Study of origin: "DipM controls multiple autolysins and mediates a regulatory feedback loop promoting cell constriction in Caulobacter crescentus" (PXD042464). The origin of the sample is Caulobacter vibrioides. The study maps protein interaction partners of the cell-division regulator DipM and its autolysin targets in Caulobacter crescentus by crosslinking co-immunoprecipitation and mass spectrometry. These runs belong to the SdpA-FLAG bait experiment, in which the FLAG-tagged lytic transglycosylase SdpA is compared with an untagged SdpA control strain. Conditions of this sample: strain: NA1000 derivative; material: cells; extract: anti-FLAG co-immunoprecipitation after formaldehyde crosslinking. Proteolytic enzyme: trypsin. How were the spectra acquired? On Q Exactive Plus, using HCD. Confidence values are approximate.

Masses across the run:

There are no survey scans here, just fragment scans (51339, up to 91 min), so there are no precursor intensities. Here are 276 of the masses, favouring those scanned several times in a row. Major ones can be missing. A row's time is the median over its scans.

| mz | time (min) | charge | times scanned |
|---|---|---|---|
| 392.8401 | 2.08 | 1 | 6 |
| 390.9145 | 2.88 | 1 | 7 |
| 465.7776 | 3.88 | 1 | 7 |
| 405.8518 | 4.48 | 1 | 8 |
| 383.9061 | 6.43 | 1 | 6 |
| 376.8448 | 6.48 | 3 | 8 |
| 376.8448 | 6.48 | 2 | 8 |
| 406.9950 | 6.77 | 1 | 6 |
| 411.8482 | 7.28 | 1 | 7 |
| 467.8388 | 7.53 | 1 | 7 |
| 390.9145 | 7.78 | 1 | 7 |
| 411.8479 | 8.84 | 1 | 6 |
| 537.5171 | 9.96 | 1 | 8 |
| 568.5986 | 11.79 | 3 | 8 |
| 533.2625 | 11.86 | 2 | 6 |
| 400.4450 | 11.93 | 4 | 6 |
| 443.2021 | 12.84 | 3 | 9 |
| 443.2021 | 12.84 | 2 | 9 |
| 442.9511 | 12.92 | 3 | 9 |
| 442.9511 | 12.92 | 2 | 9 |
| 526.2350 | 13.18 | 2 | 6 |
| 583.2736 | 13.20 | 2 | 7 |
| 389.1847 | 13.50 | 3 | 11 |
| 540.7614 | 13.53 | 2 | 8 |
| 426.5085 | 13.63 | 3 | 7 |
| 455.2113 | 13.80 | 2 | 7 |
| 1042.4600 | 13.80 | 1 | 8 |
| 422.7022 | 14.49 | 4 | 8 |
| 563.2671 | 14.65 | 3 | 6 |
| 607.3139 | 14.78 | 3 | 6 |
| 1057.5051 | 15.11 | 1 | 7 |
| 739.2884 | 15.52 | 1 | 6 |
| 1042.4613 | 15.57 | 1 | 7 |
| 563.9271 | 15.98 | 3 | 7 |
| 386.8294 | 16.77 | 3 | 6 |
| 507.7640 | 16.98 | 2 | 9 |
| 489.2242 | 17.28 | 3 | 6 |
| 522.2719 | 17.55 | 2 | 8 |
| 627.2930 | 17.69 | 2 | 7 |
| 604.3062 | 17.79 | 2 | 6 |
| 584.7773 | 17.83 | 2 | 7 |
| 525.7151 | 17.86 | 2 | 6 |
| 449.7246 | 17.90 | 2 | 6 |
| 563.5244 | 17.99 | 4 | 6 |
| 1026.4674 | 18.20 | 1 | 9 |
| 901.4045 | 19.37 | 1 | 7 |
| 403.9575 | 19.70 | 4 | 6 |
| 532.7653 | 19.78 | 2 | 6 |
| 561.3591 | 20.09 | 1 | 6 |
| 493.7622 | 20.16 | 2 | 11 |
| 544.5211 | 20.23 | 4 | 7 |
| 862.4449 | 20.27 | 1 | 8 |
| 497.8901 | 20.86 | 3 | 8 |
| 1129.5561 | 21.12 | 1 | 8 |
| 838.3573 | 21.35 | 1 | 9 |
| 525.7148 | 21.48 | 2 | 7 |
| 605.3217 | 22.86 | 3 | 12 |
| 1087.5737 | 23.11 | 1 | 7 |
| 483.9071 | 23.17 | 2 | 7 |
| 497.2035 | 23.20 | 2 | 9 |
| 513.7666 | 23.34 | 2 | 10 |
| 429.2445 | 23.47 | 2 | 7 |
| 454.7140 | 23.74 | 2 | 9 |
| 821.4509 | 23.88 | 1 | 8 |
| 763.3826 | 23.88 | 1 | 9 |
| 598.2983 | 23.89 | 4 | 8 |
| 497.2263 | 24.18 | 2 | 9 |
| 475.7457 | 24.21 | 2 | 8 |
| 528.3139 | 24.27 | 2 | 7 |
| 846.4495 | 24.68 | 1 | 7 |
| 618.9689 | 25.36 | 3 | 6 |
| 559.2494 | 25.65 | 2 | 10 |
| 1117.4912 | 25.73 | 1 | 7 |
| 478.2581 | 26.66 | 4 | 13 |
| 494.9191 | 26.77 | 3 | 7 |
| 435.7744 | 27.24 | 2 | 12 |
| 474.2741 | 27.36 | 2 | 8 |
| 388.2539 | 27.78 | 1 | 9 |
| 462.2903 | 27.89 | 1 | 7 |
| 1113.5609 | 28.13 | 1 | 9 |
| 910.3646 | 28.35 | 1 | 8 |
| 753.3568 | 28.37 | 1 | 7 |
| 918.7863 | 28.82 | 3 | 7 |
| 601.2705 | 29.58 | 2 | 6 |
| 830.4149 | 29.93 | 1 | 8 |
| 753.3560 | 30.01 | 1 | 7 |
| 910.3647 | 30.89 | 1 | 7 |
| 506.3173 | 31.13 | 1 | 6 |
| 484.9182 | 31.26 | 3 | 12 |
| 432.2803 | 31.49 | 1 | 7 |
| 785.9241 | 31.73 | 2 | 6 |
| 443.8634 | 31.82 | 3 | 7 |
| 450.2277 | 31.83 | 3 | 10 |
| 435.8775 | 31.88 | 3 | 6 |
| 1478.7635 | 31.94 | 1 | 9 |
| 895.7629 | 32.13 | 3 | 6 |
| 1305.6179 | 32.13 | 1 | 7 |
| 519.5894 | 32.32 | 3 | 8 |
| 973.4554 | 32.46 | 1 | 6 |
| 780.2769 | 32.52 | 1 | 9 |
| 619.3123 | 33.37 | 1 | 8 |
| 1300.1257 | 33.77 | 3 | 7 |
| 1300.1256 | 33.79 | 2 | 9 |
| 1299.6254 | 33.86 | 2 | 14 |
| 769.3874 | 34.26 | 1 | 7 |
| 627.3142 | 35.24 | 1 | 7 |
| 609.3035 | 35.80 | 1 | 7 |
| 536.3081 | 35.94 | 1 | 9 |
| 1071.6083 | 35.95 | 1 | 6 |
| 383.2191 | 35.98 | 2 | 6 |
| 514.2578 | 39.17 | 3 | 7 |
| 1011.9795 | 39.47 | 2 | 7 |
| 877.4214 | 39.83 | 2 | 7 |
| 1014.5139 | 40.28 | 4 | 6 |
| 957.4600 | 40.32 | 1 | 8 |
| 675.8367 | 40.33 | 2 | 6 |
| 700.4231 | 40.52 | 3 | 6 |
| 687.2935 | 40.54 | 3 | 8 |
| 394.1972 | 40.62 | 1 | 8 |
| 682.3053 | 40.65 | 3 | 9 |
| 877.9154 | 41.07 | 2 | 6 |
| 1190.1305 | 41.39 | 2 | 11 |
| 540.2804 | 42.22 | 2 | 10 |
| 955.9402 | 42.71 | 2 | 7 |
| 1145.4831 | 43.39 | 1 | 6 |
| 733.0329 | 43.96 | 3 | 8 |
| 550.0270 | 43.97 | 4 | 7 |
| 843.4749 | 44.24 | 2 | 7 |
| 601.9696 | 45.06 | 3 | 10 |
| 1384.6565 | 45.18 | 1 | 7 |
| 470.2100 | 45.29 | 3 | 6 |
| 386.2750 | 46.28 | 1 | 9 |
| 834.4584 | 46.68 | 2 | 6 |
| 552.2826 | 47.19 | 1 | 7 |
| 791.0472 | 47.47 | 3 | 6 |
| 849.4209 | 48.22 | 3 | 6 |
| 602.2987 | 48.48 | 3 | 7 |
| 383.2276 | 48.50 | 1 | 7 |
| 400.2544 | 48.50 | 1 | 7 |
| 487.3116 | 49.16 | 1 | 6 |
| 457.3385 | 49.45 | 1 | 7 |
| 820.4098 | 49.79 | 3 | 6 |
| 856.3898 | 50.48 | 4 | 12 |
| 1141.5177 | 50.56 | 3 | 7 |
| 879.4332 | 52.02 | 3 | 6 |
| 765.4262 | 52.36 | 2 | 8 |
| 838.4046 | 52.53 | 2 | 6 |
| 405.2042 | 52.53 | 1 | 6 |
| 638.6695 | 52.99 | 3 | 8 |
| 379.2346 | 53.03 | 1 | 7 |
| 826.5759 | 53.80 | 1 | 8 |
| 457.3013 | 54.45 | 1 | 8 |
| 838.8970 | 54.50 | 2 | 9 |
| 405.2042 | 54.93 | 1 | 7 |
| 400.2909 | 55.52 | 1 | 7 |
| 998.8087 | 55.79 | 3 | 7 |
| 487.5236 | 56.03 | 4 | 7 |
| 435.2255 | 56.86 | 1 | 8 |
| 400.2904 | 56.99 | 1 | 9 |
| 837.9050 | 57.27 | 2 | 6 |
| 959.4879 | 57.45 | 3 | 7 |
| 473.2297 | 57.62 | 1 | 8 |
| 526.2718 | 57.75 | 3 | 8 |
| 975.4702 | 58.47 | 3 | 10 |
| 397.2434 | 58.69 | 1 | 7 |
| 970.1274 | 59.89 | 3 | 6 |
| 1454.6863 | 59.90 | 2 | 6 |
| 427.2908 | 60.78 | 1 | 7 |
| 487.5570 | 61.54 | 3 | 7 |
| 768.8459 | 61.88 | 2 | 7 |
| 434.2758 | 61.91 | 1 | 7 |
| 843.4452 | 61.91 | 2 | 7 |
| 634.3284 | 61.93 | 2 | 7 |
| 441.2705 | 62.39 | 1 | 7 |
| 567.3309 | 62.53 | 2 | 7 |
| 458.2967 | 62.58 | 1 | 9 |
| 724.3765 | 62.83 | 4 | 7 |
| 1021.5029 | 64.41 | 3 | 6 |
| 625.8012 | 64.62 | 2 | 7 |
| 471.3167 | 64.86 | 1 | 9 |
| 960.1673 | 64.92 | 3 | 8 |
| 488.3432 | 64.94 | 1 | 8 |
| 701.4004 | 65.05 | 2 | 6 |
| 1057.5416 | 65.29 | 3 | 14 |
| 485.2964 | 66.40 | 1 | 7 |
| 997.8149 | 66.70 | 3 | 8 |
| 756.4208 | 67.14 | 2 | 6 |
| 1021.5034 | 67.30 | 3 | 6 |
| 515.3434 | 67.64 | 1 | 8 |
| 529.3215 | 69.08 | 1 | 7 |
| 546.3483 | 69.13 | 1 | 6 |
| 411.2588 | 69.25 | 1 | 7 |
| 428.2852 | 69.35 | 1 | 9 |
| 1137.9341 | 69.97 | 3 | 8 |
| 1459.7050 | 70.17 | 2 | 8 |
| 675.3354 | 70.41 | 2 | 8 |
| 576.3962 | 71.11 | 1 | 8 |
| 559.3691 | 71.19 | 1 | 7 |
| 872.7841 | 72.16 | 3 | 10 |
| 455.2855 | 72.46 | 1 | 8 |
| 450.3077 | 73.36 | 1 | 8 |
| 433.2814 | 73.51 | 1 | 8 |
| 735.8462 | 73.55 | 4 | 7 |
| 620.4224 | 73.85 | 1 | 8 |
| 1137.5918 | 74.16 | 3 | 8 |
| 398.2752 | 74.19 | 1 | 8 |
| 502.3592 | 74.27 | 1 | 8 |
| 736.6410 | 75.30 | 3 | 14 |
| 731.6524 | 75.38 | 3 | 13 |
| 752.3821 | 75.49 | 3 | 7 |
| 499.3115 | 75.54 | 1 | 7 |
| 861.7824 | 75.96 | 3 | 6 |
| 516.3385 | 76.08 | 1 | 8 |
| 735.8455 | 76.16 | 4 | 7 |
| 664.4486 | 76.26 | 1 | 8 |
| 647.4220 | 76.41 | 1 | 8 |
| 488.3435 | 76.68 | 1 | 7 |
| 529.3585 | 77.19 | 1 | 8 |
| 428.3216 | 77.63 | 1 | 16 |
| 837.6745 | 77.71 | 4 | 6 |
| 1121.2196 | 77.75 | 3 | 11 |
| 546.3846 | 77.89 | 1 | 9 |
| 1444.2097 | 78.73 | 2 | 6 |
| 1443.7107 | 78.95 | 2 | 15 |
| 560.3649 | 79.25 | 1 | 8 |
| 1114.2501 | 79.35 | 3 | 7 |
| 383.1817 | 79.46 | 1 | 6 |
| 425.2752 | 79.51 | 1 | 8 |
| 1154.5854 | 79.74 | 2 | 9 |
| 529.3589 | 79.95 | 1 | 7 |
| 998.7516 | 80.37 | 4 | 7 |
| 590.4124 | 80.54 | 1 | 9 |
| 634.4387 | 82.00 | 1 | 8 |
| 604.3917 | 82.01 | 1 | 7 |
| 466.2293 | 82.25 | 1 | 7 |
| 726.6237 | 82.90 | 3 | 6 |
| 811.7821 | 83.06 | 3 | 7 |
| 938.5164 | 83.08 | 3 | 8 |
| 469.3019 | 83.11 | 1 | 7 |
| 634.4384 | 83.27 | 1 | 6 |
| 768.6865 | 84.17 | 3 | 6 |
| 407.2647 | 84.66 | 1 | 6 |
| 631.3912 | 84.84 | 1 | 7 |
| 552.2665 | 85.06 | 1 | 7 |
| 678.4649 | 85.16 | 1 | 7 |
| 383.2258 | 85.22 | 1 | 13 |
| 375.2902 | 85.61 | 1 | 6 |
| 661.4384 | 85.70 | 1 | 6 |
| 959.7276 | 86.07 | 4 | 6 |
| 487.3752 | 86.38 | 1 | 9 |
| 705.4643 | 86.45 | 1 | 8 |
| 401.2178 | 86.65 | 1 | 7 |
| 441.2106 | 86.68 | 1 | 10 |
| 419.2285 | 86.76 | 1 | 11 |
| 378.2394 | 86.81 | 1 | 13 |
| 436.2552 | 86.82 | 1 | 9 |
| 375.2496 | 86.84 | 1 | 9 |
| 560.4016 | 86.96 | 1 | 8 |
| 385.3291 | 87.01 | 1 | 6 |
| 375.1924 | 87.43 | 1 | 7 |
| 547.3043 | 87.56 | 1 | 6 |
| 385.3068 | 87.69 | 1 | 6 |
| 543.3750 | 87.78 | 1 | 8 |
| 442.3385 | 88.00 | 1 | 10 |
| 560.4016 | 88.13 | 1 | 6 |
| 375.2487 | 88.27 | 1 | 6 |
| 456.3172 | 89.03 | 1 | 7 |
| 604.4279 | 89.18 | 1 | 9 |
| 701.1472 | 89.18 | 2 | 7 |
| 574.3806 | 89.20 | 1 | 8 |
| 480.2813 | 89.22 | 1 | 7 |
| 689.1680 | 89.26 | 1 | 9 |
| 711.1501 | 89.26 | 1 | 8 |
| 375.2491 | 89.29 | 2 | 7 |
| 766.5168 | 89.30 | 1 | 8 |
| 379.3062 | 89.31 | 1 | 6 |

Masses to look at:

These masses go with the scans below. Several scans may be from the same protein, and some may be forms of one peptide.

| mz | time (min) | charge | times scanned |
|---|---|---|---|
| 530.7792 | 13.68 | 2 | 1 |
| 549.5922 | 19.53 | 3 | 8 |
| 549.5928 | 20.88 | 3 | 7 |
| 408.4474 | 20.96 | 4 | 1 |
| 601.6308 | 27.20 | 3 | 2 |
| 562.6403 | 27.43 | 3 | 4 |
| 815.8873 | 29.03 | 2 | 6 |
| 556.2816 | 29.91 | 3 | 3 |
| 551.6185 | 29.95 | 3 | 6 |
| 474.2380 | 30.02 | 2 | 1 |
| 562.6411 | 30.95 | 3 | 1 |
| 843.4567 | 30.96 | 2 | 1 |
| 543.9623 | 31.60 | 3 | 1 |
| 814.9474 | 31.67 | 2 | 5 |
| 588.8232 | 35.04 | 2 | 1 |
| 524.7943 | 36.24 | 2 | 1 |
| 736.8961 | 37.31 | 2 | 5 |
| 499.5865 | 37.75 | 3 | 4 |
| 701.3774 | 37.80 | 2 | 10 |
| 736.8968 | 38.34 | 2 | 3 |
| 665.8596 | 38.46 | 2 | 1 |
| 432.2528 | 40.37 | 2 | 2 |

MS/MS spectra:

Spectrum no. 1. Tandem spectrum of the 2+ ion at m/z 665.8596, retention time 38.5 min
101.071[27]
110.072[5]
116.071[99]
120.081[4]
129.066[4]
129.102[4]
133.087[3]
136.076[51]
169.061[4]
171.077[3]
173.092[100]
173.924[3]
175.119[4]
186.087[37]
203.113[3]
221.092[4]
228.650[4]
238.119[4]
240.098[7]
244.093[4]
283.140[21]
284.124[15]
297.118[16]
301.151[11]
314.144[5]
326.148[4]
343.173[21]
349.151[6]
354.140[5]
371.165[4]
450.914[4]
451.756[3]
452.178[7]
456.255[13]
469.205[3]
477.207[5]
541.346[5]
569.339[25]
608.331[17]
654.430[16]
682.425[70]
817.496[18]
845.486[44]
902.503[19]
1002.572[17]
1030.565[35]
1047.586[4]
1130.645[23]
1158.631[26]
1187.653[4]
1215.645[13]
Fragment ions: {"y1 +P": 116.071, "y2 +G": 173.092, "y3 +Q": 301.151, "b3 +RAD": 343.173, "b4 +I": 456.255, "b5 +L": 569.339, "b6 +L": 682.425, "b7 +Y": 845.486, "b8 +G": 902.503, "b8(2+)": 451.756, "b9 +Q": 1030.565, "b10 +Q": 1158.631, "b11 +G": 1215.645, "b11(2+)": 608.331, "y3-H2O": 283.140, "y3-NH3": 284.124, "y5-NH3": 469.205, "b3-NH3": 326.148, "a5": 541.346, "a6": 654.430, "a7": 817.496, "a9": 1002.572, "a11": 1187.653, "internal GQ": 186.087, "internal YG": 221.092, "internal GQQ": 314.144, "internal YGQ": 349.151, "internal GQQG": 371.165, "internal YGQQ": 477.207, "imm Q": 101.071, "imm Y": 136.076}
Candidate peptides: {"RADILLYGQQGP": "confident"}
Protein: Soluble lytic murein transglycosylase SdpA (sdpA, A0A0H3C7P1)

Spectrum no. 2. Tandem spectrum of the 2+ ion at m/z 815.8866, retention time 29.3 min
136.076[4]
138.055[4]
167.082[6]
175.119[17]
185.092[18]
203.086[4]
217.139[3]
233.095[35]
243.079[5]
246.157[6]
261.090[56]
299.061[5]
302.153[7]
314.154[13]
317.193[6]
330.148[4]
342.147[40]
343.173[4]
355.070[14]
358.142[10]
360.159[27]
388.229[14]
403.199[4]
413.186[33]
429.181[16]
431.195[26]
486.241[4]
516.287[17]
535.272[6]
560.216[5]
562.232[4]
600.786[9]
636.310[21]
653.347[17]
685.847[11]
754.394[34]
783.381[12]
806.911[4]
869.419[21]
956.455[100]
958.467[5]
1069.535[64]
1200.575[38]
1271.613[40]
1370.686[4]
Fragment ions: {"y1 +R": 175.119, "y2 +A": 246.157, "y3 +A": 317.193, "y4 +A": 388.229, "y5 +Q": 516.287, "y6 +H": 653.347, "y7 +T": 754.394, "y8 +D": 869.419, "y9 +S": 956.455, "y10 +L": 1069.535, "y10(2+)": 535.272, "y11 +M": 1200.575, "y11(2+)": 600.786, "y12 +A": 1271.613, "y12(2+)": 636.310, "y13 +V": 1370.686, "y13(2+)": 685.847, "b2 +EM": 261.090, "b3 +V": 360.159, "b4 +A": 431.195, "b5 +M": 562.232, "b2-H2O": 243.079, "b3-H2O": 342.147, "b4-H2O": 413.186, "a2": 233.095, "a4": 403.199, "internal AM": 203.086, "internal MVA": 302.153}
Candidate peptides: {"EMVAMLSDTHQAAAR": "confident"}
Protein: Soluble lytic murein transglycosylase SdpA (sdpA, A0A0H3C7P1)

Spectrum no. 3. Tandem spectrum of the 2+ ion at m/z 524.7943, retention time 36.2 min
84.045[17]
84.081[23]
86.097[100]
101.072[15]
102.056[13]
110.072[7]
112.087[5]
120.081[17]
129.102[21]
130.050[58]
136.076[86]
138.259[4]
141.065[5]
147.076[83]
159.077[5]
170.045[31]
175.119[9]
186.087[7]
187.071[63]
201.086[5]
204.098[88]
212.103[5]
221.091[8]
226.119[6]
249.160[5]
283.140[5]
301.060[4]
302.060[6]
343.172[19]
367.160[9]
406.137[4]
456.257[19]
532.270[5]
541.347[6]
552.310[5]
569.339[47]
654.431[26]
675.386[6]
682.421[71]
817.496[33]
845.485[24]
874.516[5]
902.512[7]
Compared with scan 1, this peptide measures about 282.13 Da lighter. Shared peaks include scan 1's b3, b4, b5, b6, b7 and b8.
Fragment ions: {"y1 +Q": 147.076, "y2 +G": 204.098, "y3 +Y": 367.160, "b3 +RAD": 343.172, "b4 +I": 456.257, "b5 +L": 569.339, "b6 +L": 682.421, "b7 +Y": 845.485, "b8 +G": 902.512, "y1-NH3": 130.050, "y2-H2O": 186.087, "y2-NH3": 187.071, "b5-NH3": 552.310, "a5": 541.347, "a6": 654.431, "a7": 817.496, "a8": 874.516, "internal YG": 221.091, "imm Q-NH3": 84.045, "imm L/I": 86.097, "imm Q": 101.072, "imm R-NH3": 112.087, "imm Y": 136.076}
Candidate peptides: {"RADILLYGQ": "confident"}
Protein: Soluble lytic murein transglycosylase SdpA (sdpA, A0A0H3C7P1)

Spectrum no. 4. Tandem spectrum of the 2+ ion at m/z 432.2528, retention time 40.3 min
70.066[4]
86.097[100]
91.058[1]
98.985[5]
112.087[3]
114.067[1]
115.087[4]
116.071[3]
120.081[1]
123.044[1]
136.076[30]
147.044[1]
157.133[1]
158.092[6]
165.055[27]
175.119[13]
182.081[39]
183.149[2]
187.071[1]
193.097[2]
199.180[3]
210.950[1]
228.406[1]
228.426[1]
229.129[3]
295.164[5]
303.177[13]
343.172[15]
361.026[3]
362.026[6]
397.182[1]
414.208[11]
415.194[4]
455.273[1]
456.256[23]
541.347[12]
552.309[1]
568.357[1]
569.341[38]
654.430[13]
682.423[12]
Against scan 3, the neutral mass is about 185.08 Da lighter. Shared peaks include scan 3's b3, b4, b5 and b6. Moved by the same mass: scan 3's y3 to 182.081 (y1 here).
Fragment ions: {"y1 +Y": 182.081, "y2 +L": 295.164, "b3 +RAD": 343.172, "b4 +I": 456.256, "b5 +L": 569.341, "b6 +L": 682.423, "b5-NH3": 552.309, "a5": 541.347, "a6": 654.430, "internal AD": 187.071, "imm L/I": 86.097, "imm R-NH3": 112.087, "imm Y": 136.076}
Candidate peptides: {"RADILLY": "probable"}
Protein: Soluble lytic murein transglycosylase SdpA (sdpA, A0A0H3C7P1)

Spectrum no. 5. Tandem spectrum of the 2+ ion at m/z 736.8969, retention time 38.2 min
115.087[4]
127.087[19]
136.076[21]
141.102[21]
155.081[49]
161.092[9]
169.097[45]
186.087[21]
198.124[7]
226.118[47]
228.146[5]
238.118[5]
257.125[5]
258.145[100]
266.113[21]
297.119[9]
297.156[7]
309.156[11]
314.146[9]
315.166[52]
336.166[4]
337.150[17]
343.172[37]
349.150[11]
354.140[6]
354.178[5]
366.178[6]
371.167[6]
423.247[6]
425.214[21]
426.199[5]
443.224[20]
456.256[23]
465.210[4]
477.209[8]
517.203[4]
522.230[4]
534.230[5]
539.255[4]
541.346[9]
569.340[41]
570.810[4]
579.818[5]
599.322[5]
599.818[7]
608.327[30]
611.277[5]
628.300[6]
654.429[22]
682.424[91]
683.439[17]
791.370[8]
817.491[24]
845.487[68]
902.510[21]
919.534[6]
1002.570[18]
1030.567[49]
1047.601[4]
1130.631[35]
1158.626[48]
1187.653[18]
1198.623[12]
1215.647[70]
Relative to scan 1, the neutral mass is about 142.07 Da heavier. Recurring here: scan 1's b5, b6, b7, b8, b9, b10, b11 and b11(2+). Moved by the same mass: that scan's y1 to 258.145 (y3 here), y2 to 315.166 (y4 here), y3 to 443.224 (y5 here).
Fragment ions: {"y2 +AA": 161.092, "y3 +P": 258.145, "y4 +G": 315.166, "y5 +Q": 443.224, "y7 +GQ": 628.300, "y8 +Y": 791.370, "b2 +RA": 228.146, "b3 +D": 343.172, "b4 +I": 456.256, "b5 +L": 569.340, "b6 +L": 682.424, "b7 +Y": 845.487, "b7(2+)": 423.247, "b8 +G": 902.510, "b9 +Q": 1030.567, "b10 +Q": 1158.626, "b10(2+)": 579.818, "b11 +G": 1215.647, "b11(2+)": 608.327, "y4-H2O": 297.156, "y5-NH3": 426.199, "y7-NH3": 611.277, "b10-H2O(2+)": 570.810, "b11-NH3": 1198.623, "b11-H2O(2+)": 599.322, "b11-NH3(2+)": 599.818, "a5": 541.346, "a6": 654.429, "a7": 817.491, "a9": 1002.570, "a10": 1130.631, "a11": 1187.653, "internal GP-CO": 127.087, "internal PA-CO": 141.102, "internal GP": 155.081, "internal PA": 169.097, "internal GQ": 186.087, "internal GPA": 226.118, "internal QQ": 257.125, "internal GQQ": 314.146, "internal YGQ": 349.150, "internal QGPA": 354.178, "internal GQQG": 371.167, "internal YGQQ": 477.209, "imm Y": 136.076}
Candidate peptides: {"RADILLYGQQGPAA": "confident"}
Protein: Soluble lytic murein transglycosylase SdpA (sdpA, A0A0H3C7P1)

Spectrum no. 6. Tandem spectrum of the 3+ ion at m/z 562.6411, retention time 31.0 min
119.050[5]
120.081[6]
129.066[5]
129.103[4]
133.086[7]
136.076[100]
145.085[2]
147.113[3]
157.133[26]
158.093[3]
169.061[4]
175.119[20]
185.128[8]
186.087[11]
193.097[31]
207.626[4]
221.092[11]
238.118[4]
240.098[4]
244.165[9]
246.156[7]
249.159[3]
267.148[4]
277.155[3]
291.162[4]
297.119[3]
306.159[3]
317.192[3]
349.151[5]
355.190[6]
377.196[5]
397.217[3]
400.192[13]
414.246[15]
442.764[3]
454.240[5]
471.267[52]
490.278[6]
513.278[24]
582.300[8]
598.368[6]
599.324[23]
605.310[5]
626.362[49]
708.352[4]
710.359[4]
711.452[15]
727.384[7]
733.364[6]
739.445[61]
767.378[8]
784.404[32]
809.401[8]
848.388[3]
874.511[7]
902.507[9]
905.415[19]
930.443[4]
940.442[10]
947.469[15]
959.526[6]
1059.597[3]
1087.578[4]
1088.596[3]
Fragment ions: {"y1 +R": 175.119, "y2 +A": 246.156, "y3 +A": 317.192, "y4 +P": 414.246, "y4(2+)": 207.626, "y5 +G": 471.267, "y6 +Q": 599.324, "y7 +Q": 727.384, "y8 +G": 784.404, "y9 +Y": 947.469, "b3 +[+57.0215]-RAD": 400.192, "b4 +I": 513.278, "b5 +L": 626.362, "b6 +L": 739.445, "b7 +Y": 902.507, "b8 +G": 959.526, "b9 +Q": 1087.578, "y1-NH3": 158.093, "y4-NH3": 397.217, "y5-NH3": 454.240, "y6-NH3": 582.300, "y7-NH3": 710.359, "y8-NH3": 767.378, "y9-NH3": 930.443, "a5": 598.368, "a6": 711.452, "a7": 874.511, "a9": 1059.597, "internal GQ": 186.087, "internal YG-CO": 193.097, "internal YG": 221.092, "internal LY-CO": 249.159, "internal LY": 277.155, "internal YGQ": 349.151, "imm Y": 136.076}
Candidate peptides: {"[+57.0215]-RADILLYGQQGPAAR": "possible", "RAD[+57.0215]ILLYGQQGPAAR": "unlikely"}
The fragments leave the site open.
Protein: Soluble lytic murein transglycosylase SdpA (sdpA, A0A0H3C7P1), if the peptide is right

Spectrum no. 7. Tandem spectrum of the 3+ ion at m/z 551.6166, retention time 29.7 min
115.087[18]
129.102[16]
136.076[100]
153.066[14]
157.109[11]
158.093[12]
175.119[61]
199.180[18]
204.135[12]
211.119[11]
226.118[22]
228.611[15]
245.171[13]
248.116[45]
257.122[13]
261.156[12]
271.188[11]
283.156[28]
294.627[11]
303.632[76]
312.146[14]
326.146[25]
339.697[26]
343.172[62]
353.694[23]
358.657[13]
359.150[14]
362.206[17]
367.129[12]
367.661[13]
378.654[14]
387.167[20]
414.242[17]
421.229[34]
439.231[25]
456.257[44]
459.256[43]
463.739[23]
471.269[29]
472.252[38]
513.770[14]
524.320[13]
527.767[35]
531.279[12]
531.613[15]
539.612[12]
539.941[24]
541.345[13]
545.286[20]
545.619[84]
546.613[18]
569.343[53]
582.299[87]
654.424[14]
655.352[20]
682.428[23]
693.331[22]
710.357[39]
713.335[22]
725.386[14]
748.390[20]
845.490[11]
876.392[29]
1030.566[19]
Fragment ions: nothing assigned
Candidate peptides: no peptide assigned

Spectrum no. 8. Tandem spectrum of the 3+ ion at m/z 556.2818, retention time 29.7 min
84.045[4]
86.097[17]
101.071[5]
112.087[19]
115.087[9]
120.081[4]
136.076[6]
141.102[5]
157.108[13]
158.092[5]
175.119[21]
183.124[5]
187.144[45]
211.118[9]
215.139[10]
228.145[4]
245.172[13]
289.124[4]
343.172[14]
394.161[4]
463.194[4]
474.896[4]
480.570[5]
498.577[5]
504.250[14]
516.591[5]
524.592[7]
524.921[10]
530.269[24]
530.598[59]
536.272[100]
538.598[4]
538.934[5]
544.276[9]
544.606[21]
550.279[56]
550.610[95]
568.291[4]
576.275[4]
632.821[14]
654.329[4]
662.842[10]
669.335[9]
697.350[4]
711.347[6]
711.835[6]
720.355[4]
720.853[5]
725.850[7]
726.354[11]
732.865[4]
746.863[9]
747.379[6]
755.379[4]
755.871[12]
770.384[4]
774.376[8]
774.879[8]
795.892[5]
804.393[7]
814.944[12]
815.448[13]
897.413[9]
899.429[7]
Fragment ions: nothing assigned
Candidate peptides: no reliable match

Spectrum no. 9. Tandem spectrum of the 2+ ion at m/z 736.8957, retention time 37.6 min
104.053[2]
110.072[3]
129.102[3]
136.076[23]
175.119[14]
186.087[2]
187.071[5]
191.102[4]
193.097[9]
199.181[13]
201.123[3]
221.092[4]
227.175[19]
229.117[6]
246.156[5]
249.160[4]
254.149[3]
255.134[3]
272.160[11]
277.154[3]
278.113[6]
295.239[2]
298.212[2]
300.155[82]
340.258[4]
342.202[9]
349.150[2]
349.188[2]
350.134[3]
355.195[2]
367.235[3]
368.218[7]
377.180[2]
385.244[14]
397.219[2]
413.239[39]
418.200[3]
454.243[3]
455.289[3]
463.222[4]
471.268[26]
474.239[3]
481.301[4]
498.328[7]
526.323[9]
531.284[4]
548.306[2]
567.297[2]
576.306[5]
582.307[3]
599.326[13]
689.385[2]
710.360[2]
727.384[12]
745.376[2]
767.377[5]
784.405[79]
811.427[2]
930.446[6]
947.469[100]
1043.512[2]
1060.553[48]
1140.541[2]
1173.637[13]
Fragment ions: {"y1 +R": 175.119, "y2 +A": 246.156, "y5 +GPA": 471.268, "y6 +Q": 599.326, "y7 +Q": 727.384, "y8 +G": 784.405, "y9 +Y": 947.469, "y9(2+)": 474.239, "y10 +L": 1060.553, "y11 +L": 1173.637, "b2 +AD": 187.071, "b3 +I": 300.155, "b4 +L": 413.239, "b5 +L": 526.323, "b6 +Y": 689.385, "y4-NH3": 397.219, "y5-NH3": 454.243, "y7-NH3": 710.360, "y8-NH3": 767.377, "y9-NH3": 930.446, "a3": 272.160, "a4": 385.244, "a5": 498.328, "internal GQ": 186.087, "internal YG-CO": 193.097, "internal IL-CO": 199.181, "internal DI-CO": 201.123, "internal YG": 221.092, "internal IL": 227.175, "internal DI": 229.117, "internal LY-CO": 249.160, "internal LY": 277.154, "internal ILL": 340.258, "internal DIL": 342.202, "internal YGQ": 349.150, "internal DILL": 455.289, "imm Y": 136.076}
Candidate peptides: {"ADILLYGQQGPAAR": "confident"}
Protein: Soluble lytic murein transglycosylase SdpA (sdpA, A0A0H3C7P1)

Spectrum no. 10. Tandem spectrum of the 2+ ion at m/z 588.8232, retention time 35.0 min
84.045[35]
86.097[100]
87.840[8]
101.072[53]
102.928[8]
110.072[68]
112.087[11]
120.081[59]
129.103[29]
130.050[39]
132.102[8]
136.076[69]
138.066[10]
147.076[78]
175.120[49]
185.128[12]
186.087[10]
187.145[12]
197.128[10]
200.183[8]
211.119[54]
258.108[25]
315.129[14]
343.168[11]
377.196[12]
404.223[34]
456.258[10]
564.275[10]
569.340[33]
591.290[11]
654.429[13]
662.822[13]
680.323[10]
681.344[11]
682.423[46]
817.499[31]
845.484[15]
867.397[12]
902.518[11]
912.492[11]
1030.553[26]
Against scan 3, this peptide measures about 128.06 Da heavier. Recurring here: that scan's b3, b4, b5, b6, b7, b8 and y1.
Fragment ions: {"y1 +Q": 147.076, "b3 +RAD": 343.168, "b4 +I": 456.258, "b5 +L": 569.340, "b6 +L": 682.423, "b7 +Y": 845.484, "b8 +G": 902.518, "b9 +Q": 1030.553, "y1-NH3": 130.050, "y2-NH3": 258.108, "y3-NH3": 315.129, "b2-NH3": 211.119, "a6": 654.429, "internal GQ": 186.087, "imm Q-NH3": 84.045, "imm L/I": 86.097, "imm Q": 101.072, "imm R-NH3": 112.087, "imm Y": 136.076}
Candidate peptides: {"RADILLYGQQ": "confident"}
Protein: Soluble lytic murein transglycosylase SdpA (sdpA, A0A0H3C7P1)

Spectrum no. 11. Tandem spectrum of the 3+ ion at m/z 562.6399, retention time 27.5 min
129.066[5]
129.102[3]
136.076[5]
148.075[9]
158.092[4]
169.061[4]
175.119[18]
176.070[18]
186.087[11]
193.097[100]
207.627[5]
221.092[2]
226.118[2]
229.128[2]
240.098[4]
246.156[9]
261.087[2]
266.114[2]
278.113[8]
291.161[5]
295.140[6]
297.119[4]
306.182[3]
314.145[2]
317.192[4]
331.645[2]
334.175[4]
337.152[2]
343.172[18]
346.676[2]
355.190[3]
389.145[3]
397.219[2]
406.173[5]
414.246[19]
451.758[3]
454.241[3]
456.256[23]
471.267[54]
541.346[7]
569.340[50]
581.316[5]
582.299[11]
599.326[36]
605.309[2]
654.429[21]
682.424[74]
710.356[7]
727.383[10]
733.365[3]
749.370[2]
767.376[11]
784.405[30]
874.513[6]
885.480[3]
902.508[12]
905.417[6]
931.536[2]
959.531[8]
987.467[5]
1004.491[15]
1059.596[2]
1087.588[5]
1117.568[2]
Fragment ions: nothing assigned
Candidate peptides: no peptide assigned

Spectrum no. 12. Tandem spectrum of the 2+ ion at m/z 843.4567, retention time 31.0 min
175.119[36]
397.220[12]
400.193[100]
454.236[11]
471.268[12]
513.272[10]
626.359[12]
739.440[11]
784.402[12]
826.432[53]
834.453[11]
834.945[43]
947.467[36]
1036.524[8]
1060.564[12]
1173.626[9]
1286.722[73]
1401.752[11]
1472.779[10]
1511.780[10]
Compared with scan 9, the neutral mass is about 213.12 Da heavier. Shared peaks include that scan's y1, y5, y8, y9, y10 and y11. Moved by the same mass: scan 9's b2 to 400.193 (b3 here), b3 to 513.272 (b4 here), b4 to 626.359 (b5 here), b5 to 739.440 (b6 here).
Fragment ions: {"y1 +R": 175.119, "y5": 471.268, "y8 +GQQ": 784.402, "y9 +Y": 947.467, "y10 +L": 1060.564, "y11 +L": 1173.626, "y12 +I": 1286.722, "y13 +D": 1401.752, "y14 +A": 1472.779, "b3 +[+57.0215]-RAD": 400.193, "b4 +I": 513.272, "b5 +L": 626.359, "b6 +L": 739.440, "b14": 1511.780, "y4-NH3": 397.220, "y5-NH3": 454.236, "prec-H2O(2+)": 834.453, "prec-NH3(2+)": 834.945}
Candidate peptides: {"[+57.0215]-RADILLYGQQGPAAR": "probable"}
Protein: Soluble lytic murein transglycosylase SdpA (sdpA, A0A0H3C7P1)

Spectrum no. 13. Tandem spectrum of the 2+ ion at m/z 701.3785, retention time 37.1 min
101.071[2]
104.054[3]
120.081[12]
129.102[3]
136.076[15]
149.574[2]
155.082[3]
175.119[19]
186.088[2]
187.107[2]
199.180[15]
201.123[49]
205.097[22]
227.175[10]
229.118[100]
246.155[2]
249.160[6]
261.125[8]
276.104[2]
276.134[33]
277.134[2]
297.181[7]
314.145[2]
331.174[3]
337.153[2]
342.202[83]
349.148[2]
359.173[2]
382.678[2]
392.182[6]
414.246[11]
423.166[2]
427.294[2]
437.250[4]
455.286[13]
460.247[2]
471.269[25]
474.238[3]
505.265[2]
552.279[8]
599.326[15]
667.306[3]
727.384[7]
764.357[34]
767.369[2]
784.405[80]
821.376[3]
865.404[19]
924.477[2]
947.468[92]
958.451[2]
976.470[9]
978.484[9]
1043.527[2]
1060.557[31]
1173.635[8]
Against scan 9, this peptide measures about 71.03 Da lighter. The peaks in common include scan 9's y5, y6, y7, y8, y9, y9(2+), y10 and y11. Shifted by that mass: that scan's b3 to 229.118 (b2 here), b4 to 342.202 (b3 here), b5 to 455.286 (b4 here).
Fragment ions: {"y1 +R": 175.119, "y2 +A": 246.155, "y4 +PA": 414.246, "y5 +G": 471.269, "y6 +Q": 599.326, "y7 +Q": 727.384, "y8 +G": 784.405, "y9 +Y": 947.468, "y9(2+)": 474.238, "y10 +L": 1060.557, "y11 +L": 1173.635, "b2 +DI": 229.118, "b3 +L": 342.202, "b4 +L": 455.286, "y10-NH3": 1043.527, "a2": 201.123, "a4": 427.294, "internal GP": 155.082, "internal GQ": 186.088, "internal IL-CO": 199.180, "internal IL": 227.175, "internal GQQ": 314.145, "internal YGQ": 349.148, "imm Q": 101.071, "imm Y": 136.076}
Candidate peptides: {"DILLYGQQGPAAR": "confident"}
Protein: Soluble lytic murein transglycosylase SdpA (sdpA, A0A0H3C7P1)

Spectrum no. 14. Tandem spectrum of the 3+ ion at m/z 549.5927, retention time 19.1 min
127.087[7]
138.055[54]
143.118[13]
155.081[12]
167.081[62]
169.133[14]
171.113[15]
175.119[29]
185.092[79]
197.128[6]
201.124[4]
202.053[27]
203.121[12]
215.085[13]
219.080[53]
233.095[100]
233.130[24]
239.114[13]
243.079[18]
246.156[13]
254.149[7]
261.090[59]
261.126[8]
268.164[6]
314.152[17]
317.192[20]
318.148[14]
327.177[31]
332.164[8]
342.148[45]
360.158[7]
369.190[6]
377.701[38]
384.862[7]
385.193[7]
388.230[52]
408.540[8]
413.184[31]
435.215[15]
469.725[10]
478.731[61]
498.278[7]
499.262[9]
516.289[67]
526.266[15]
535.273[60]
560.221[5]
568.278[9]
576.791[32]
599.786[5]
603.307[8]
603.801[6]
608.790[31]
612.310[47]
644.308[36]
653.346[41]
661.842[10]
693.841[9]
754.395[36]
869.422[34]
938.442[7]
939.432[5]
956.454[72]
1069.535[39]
Against scan 2, this peptide measures about 16.00 Da heavier. Shared peaks include that scan's y4, y5, y6, y7, y8, y9, y10 and y10(2+). Moved by the same mass, divided by the ion's charge: scan 2's y11(2+) to 608.790, y12(2+) to 644.308, y13(2+) to 693.841.
Fragment ions: {"y1 +R": 175.119, "y2 +A": 246.156, "y3 +A": 317.192, "y4 +A": 388.230, "y5 +Q": 516.289, "y6 +H": 653.346, "y6(2+)": 327.177, "y7 +T": 754.395, "y7(2+)": 377.701, "y8 +D": 869.422, "y8(2+)": 435.215, "y9 +S": 956.454, "y9(2+)": 478.731, "y10 +L": 1069.535, "y10(2+)": 535.273, "y11(2+) +M[+15.9949]": 608.790, "y12(2+) +A": 644.308, "y13(2+) +V": 693.841, "b2 +EM": 261.090, "b3 +V": 360.158, "y5-NH3": 499.262, "y7-NH3(2+)": 369.190, "y9-H2O": 938.442, "y9-NH3": 939.432, "y9-H2O(2+)": 469.725, "y10-H2O(2+)": 526.266, "y11-CH4SO(2+)": 576.791, "y11-H2O(2+)": 599.786, "y12-CH4SO(2+)": 612.310, "y13-CH4SO(2+)": 661.842, "b2-H2O": 243.079, "b3-H2O": 342.148, "b4-H2O": 413.184, "b5-H2O": 560.221, "a2": 233.095, "a3": 332.164, "internal VA-CO": 143.118, "internal VA": 171.113, "internal LS": 201.124, "internal AM[+15.9949]": 219.080, "internal M[+15.9949]L-CO": 233.130, "internal TH": 239.114, "internal M[+15.9949]L": 261.126, "internal VAM[+15.9949]": 318.148}
Candidate peptides: {"EMVAM[+15.9949]LSDTHQAAAR": "confident"}
Protein: Soluble lytic murein transglycosylase SdpA (sdpA, A0A0H3C7P1)

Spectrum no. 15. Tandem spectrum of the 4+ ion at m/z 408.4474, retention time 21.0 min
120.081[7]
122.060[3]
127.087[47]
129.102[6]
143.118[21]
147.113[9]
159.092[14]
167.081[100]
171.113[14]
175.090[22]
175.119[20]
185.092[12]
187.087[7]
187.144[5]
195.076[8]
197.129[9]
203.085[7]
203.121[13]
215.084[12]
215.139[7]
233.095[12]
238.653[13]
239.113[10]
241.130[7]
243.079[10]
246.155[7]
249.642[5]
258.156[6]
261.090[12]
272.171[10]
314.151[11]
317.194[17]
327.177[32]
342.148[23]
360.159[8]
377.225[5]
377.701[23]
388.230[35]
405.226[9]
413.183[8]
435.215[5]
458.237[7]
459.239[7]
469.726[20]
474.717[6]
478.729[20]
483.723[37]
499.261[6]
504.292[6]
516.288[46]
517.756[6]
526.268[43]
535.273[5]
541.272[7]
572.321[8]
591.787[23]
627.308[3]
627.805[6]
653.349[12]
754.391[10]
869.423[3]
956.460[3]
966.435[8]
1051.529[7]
The same neutral mass as scan 2, at another charge, but 8 min earlier. Shared peaks include scan 2's y3, y4, y5, y6, y7, y8, y9 and y10(2+).
Fragment ions: {"y1 +R": 175.119, "y2 +A": 246.155, "y3 +A": 317.194, "y4 +A": 388.230, "y5 +Q": 516.288, "y6 +H": 653.349, "y6(2+)": 327.177, "y7 +T": 754.391, "y7(2+)": 377.701, "y8 +D": 869.423, "y8(2+)": 435.215, "y9 +S": 956.460, "y9(2+)": 478.729, "y10(2+) +L": 535.273, "b2 +EM": 261.090, "b3 +V": 360.159, "y5-NH3": 499.261, "y9-H2O(2+)": 469.726, "y10-H2O": 1051.529, "y10-H2O(2+)": 526.268, "y11-H2O(2+)": 591.787, "y12-H2O(2+)": 627.308, "b2-H2O": 243.079, "b3-H2O": 342.148, "b4-H2O": 413.183, "a2": 233.095, "internal VA-CO": 143.118, "internal VA": 171.113, "internal AM-CO": 175.090, "internal AM": 203.085, "internal TH": 239.113}
Candidate peptides: {"EMVAMLSDTHQAAAR": "confident"}
Protein: Soluble lytic murein transglycosylase SdpA (sdpA, A0A0H3C7P1)

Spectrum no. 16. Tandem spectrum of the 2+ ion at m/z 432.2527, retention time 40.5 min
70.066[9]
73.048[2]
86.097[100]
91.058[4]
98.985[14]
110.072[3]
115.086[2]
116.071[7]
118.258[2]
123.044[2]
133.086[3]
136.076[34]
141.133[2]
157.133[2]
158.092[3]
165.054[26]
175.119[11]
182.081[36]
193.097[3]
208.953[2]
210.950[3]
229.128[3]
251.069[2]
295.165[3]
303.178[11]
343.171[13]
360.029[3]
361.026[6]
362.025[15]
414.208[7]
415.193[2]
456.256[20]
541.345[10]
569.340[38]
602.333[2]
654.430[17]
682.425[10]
The same precursor as scan 4 and at about the same time. Recurring here: scan 4's b3, b4, b5, b6, y1 and y2.
Fragment ions: {"y1 +Y": 182.081, "y2 +L": 295.165, "b3 +RAD": 343.171, "b4 +I": 456.256, "b5 +L": 569.340, "b6 +L": 682.425, "a5": 541.345, "a6": 654.430, "imm L/I": 86.097, "imm Y": 136.076}
Candidate peptides: {"RADILLY": "probable"}
Protein: Soluble lytic murein transglycosylase SdpA (sdpA, A0A0H3C7P1)

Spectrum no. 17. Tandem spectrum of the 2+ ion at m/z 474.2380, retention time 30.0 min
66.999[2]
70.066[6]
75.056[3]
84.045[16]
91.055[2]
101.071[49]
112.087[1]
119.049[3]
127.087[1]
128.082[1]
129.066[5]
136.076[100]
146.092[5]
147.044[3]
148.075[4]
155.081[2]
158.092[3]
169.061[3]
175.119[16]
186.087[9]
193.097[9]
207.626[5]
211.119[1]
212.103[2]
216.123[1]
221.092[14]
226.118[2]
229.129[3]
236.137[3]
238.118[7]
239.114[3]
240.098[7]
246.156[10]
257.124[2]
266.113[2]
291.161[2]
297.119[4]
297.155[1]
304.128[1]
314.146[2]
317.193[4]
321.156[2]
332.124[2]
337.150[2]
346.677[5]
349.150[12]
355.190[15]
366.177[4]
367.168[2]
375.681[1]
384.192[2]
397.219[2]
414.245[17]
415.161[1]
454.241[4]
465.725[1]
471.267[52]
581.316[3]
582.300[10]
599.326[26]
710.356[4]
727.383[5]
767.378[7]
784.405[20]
Relative to scan 13, the neutral mass is about 454.28 Da lighter. The peaks in common include scan 13's y1, y2, y4, y5, y6, y7 and y8.
Fragment ions: {"y1 +R": 175.119, "y2 +A": 246.156, "y3 +A": 317.193, "y4 +P": 414.245, "y4(2+)": 207.626, "y5 +G": 471.267, "y5(2+)": 236.137, "y6 +Q": 599.326, "y7 +Q": 727.383, "y8 +G": 784.405, "b2 +YG": 221.092, "b3 +Q": 349.150, "y1-NH3": 158.092, "y2-NH3": 229.129, "y4-NH3": 397.219, "y5-NH3": 454.241, "y6-NH3": 582.300, "y7-NH3": 710.356, "y8-NH3": 767.378, "y8-NH3(2+)": 384.192, "b3-NH3": 332.124, "a2": 193.097, "a3": 321.156, "prec-NH3(2+)": 465.725, "internal GP-CO": 127.087, "internal GP": 155.081, "internal GQ": 186.087, "internal GPA": 226.118, "internal QQ": 257.124, "internal GPAA": 297.155, "internal GQQ": 314.146, "imm P": 70.066, "imm Q-NH3": 84.045, "imm Q": 101.071, "imm R-NH3": 112.087, "imm Y": 136.076}
Candidate peptides: {"YGQQGPAAR": "confident"}
Protein: Soluble lytic murein transglycosylase SdpA (sdpA, A0A0H3C7P1)

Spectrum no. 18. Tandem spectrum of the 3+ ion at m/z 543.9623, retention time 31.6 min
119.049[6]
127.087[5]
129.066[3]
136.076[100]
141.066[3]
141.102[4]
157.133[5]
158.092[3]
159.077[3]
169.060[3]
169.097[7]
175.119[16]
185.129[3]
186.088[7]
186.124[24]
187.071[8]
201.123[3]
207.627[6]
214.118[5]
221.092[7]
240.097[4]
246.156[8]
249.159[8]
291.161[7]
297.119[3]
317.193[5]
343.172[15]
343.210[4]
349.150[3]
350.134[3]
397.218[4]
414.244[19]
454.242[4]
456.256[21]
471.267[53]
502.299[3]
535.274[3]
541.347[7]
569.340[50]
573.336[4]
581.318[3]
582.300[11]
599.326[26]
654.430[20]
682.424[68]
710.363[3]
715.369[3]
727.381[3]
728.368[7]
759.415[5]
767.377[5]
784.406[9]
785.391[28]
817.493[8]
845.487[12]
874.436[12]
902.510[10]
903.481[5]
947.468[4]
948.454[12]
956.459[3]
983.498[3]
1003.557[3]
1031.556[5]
Against scan 12, the neutral mass is about 56.03 Da lighter. Recurring here: that scan's y1 and y5. Shifted by that mass: that scan's y8 to 728.368 (y7 here).
Fragment ions: {"y1 +R": 175.119, "y2 +A": 246.156, "y3 +A": 317.193, "y4 +P": 414.244, "y4(2+)": 207.627, "y5 +G": 471.267, "y6 +Q": 599.326, "y7 +Q[+0.9840]": 728.368, "y8 +G": 785.391, "y9 +Y": 948.454, "b3 +RAD": 343.172, "b4 +I": 456.256, "b5 +L": 569.340, "b6 +L": 682.424, "b7 +Y": 845.487, "b8 +G": 902.510, "b9 +Q[+0.9840]": 1031.556, "y1-NH3": 158.092, "y4-NH3": 397.218, "y5-NH3": 454.242, "y6-NH3": 582.300, "a5": 541.347, "a6": 654.430, "a7": 817.493, "a9": 1003.557, "internal PA-CO": 141.102, "internal AD-CO": 159.077, "internal PA": 169.097, "internal QG": 186.088, "internal AD": 187.071, "internal YG": 221.092, "internal YGQ[+0.9840]": 350.134, "imm Y": 136.076}
Candidate peptides: {"RADILLYGQ[+0.9840]QGPAAR": "confident"}
Protein: Soluble lytic murein transglycosylase SdpA (sdpA, A0A0H3C7P1)

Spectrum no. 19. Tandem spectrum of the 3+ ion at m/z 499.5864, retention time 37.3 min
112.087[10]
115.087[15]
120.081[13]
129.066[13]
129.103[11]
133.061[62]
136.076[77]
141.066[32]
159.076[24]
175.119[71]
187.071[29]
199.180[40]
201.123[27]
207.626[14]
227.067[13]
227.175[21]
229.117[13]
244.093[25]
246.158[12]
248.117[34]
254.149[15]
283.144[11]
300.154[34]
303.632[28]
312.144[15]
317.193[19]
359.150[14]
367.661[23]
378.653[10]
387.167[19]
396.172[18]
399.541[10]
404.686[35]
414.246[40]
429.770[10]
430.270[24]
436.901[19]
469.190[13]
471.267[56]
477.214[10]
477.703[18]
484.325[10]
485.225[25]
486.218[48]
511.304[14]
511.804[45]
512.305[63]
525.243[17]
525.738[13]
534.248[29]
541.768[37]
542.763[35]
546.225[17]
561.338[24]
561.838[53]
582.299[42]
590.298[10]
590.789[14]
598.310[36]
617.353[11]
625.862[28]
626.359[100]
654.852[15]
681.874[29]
Fragment ions: nothing assigned
Candidate peptides: unidentified

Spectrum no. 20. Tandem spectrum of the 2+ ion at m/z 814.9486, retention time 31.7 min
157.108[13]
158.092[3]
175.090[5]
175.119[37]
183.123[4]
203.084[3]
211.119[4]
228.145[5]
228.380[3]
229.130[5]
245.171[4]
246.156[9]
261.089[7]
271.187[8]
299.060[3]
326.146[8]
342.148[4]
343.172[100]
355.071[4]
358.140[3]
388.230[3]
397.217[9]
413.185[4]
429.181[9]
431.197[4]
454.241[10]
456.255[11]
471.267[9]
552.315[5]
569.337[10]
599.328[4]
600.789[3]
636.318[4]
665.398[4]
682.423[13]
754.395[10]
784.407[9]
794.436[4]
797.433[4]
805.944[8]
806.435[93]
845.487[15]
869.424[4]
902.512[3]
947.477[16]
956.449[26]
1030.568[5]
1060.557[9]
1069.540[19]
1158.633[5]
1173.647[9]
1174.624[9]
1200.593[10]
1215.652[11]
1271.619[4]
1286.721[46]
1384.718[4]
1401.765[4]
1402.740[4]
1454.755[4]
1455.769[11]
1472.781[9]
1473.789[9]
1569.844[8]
Relative to scan 12, this peptide measures about 57.02 Da lighter. Recurring here: scan 12's y5, y8, y9, y10, y11, y12, y13 and y14. Moved by the same mass: scan 12's b3 to 343.172, b4 to 456.255, b5 to 569.337, b6 to 682.423, b14 to 1454.755.
Fragment ions: {"y1 +R": 175.119, "y2 +A": 246.156, "y5 +GPA": 471.267, "y6 +Q": 599.328, "y8 +GQ": 784.407, "y9 +Y": 947.477, "y10 +L": 1060.557, "y11 +L": 1173.647, "y12 +I": 1286.721, "y13 +D": 1401.765, "y14 +A": 1472.781, "b2 +RA": 228.145, "b3 +D": 343.172, "b4 +I": 456.255, "b5 +L": 569.337, "b6 +L": 682.423, "b7 +Y": 845.487, "b8 +G": 902.512, "b9 +Q": 1030.568, "b10 +Q": 1158.633, "b11 +G": 1215.652, "b14 +PAA": 1454.755, "y1-H2O": 157.108, "y1-NH3": 158.092, "y2-NH3": 229.130, "y4-NH3": 397.217, "y5-NH3": 454.241, "y13-NH3": 1384.718, "y14-NH3": 1455.769, "b2-NH3": 211.119, "b3-NH3": 326.146, "b5-NH3": 552.315, "b6-NH3": 665.398, "prec-H2O(2+)": 805.944, "prec-NH3(2+)": 806.435, "y14 M+1": 1473.789}
Candidate peptides: {"RADILLYGQQGPAAR": "confident"}
Protein: Soluble lytic murein transglycosylase SdpA (sdpA, A0A0H3C7P1)

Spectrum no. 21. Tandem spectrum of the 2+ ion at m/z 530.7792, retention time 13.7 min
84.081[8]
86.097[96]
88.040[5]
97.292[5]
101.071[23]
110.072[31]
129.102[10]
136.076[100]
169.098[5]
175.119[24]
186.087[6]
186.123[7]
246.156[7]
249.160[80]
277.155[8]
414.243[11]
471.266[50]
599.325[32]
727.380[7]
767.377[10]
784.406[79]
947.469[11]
Against scan 17, the neutral mass is about 113.08 Da heavier. Recurring here: that scan's y1, y2, y4, y5, y6, y7 and y8.
Fragment ions: {"y1 +R": 175.119, "y2 +A": 246.156, "y4 +PA": 414.243, "y5 +G": 471.266, "y6 +Q": 599.325, "y7 +Q": 727.380, "y8 +G": 784.406, "y9 +Y": 947.469, "b2 +LY": 277.155, "y8-NH3": 767.377, "a2": 249.160, "internal PA": 169.098, "internal GQ": 186.087, "imm L/I": 86.097, "imm Q": 101.071, "imm Y": 136.076}
Candidate peptides: {"LYGQQGPAAR": "confident"}
Protein: Soluble lytic murein transglycosylase SdpA (sdpA, A0A0H3C7P1)

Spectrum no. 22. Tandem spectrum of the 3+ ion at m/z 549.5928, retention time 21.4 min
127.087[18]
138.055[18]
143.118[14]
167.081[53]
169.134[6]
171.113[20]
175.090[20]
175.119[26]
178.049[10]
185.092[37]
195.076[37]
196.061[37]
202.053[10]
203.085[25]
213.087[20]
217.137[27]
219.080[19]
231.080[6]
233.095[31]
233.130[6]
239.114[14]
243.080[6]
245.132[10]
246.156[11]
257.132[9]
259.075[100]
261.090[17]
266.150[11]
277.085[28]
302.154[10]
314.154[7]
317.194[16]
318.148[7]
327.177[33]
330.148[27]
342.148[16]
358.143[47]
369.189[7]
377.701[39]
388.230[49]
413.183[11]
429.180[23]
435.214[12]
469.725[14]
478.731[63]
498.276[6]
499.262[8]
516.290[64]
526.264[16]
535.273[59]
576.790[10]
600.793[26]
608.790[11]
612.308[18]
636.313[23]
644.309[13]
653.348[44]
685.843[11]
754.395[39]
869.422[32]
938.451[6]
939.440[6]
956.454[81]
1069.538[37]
The same precursor as scan 14, but 2 min later. A modification may sit on another residue here, which would move the fragments between the two sites. The peaks in common include scan 14's y7, y7(2+), y8, y8(2+), y9, y9(2+), y10 and y10(2+).
Fragment ions: {"y1 +R": 175.119, "y2 +A": 246.156, "y3 +A": 317.194, "y4 +A": 388.230, "y5 +Q": 516.290, "y6 +H": 653.348, "y6(2+)": 327.177, "y7 +T": 754.395, "y7(2+)": 377.701, "y8 +D": 869.422, "y8(2+)": 435.214, "y9 +S": 956.454, "y9(2+)": 478.731, "y10 +L": 1069.538, "y10(2+)": 535.273, "y11(2+) +M": 600.793, "y12(2+) +A": 636.313, "y13(2+) +V": 685.843, "b2 +EM[+15.9949]": 277.085, "y5-NH3": 499.262, "y7-NH3(2+)": 369.189, "y9-H2O": 938.451, "y9-H2O(2+)": 469.725, "y10-H2O(2+)": 526.264, "b2-CH4SO": 213.087, "b2-H2O": 259.075, "b3-H2O": 358.143, "b4-H2O": 429.180, "internal VA-CO": 143.118, "internal VA": 171.113, "internal AM-CO": 175.090, "internal AM": 203.085, "internal ML-CO": 217.137, "internal TH": 239.114, "internal ML": 245.132, "internal VAM": 302.154, "internal M[+15.9949]VA": 318.148}
Candidate peptides: {"EM[+15.9949]VAMLSDTHQAAAR": "confident"}
Protein: Soluble lytic murein transglycosylase SdpA (sdpA, A0A0H3C7P1)

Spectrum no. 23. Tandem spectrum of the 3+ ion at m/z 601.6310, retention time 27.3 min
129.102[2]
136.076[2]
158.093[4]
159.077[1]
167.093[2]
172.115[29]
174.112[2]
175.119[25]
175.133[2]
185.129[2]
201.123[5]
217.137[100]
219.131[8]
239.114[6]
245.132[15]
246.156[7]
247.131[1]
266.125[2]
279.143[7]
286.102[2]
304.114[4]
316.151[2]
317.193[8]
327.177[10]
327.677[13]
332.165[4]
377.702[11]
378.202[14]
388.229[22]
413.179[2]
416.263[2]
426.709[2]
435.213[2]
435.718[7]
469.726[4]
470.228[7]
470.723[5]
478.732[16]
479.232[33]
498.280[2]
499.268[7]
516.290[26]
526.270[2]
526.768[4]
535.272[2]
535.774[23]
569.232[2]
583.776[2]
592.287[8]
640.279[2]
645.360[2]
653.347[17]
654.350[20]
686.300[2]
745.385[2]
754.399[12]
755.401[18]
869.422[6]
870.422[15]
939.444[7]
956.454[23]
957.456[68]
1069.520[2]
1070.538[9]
Fragment ions: {"y1 +R": 175.119, "y2 +A": 246.156, "y3 +A": 317.193, "y4 +A": 388.229, "y5 +Q": 516.290, "y6 +H": 653.347, "y6(2+)": 327.177, "y7 +T": 754.399, "y7(2+)": 377.702, "y8 +D": 869.422, "y8(2+)": 435.213, "y9 +S": 956.454, "y9(2+)": 478.732, "y10(2+) +L": 535.272, "y1-NH3": 158.093, "y9-H2O(2+)": 469.726, "y10-H2O(2+)": 526.270, "internal SDT-H2O": 286.102, "internal SDT": 304.114, "internal LSD": 316.151, "internal MLS": 332.165}
Candidate peptides: {"REM[+15.9949]VAMLSDTHQAAAR": "possible", "REMVAM[+15.9949]LSDTHQAAAR": "possible"}
The fragments leave the site open.
Protein: Soluble lytic murein transglycosylase SdpA (sdpA, A0A0H3C7P1)

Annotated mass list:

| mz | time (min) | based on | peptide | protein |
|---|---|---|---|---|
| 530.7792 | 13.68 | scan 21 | LYGQQGPAAR | sdpA |
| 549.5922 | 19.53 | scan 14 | EMVAM[+15.9949]LSDTHQAAAR | sdpA |
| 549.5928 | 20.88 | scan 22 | EM[+15.9949]VAMLSDTHQAAAR | sdpA |
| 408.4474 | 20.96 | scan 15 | EMVAMLSDTHQAAAR | sdpA |
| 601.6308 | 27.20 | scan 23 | REM[+15.9949]VAMLSDTHQAAAR (site uncertain) | sdpA |
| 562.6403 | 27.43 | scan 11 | unassigned | - |
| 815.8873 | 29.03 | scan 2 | EMVAMLSDTHQAAAR | sdpA |
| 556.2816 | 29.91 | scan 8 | unassigned | - |
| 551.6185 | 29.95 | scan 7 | unassigned | - |
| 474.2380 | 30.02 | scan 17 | YGQQGPAAR | sdpA |
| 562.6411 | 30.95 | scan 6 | [+57.0215]-RADILLYGQQGPAAR (only a guess) | sdpA, if the peptide is right |
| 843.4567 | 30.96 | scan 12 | [+57.0215]-RADILLYGQQGPAAR | sdpA |
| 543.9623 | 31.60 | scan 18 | RADILLYGQ[+0.9840]QGPAAR | sdpA |
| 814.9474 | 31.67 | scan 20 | RADILLYGQQGPAAR | sdpA |
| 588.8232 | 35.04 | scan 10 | RADILLYGQQ | sdpA |
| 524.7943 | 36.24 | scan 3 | RADILLYGQ | sdpA |
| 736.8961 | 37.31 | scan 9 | ADILLYGQQGPAAR | sdpA |
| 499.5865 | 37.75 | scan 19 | unassigned | - |
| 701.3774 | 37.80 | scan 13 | DILLYGQQGPAAR | sdpA |
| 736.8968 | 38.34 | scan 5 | RADILLYGQQGPAA | sdpA |
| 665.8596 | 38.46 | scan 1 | RADILLYGQQGP | sdpA |
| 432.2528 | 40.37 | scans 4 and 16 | RADILLY | sdpA |

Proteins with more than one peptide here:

- Scans 1, 2, 3, 4, 5, 9, 10, 12, 13, 14, 15, 16, 17, 18, 20, 21, 22 and 23: 12 peptides of Soluble lytic murein transglycosylase SdpA (sdpA, A0A0H3C7P1). These scans cover residues 209-238 of its 699 residues. Scan 6 may belong here too.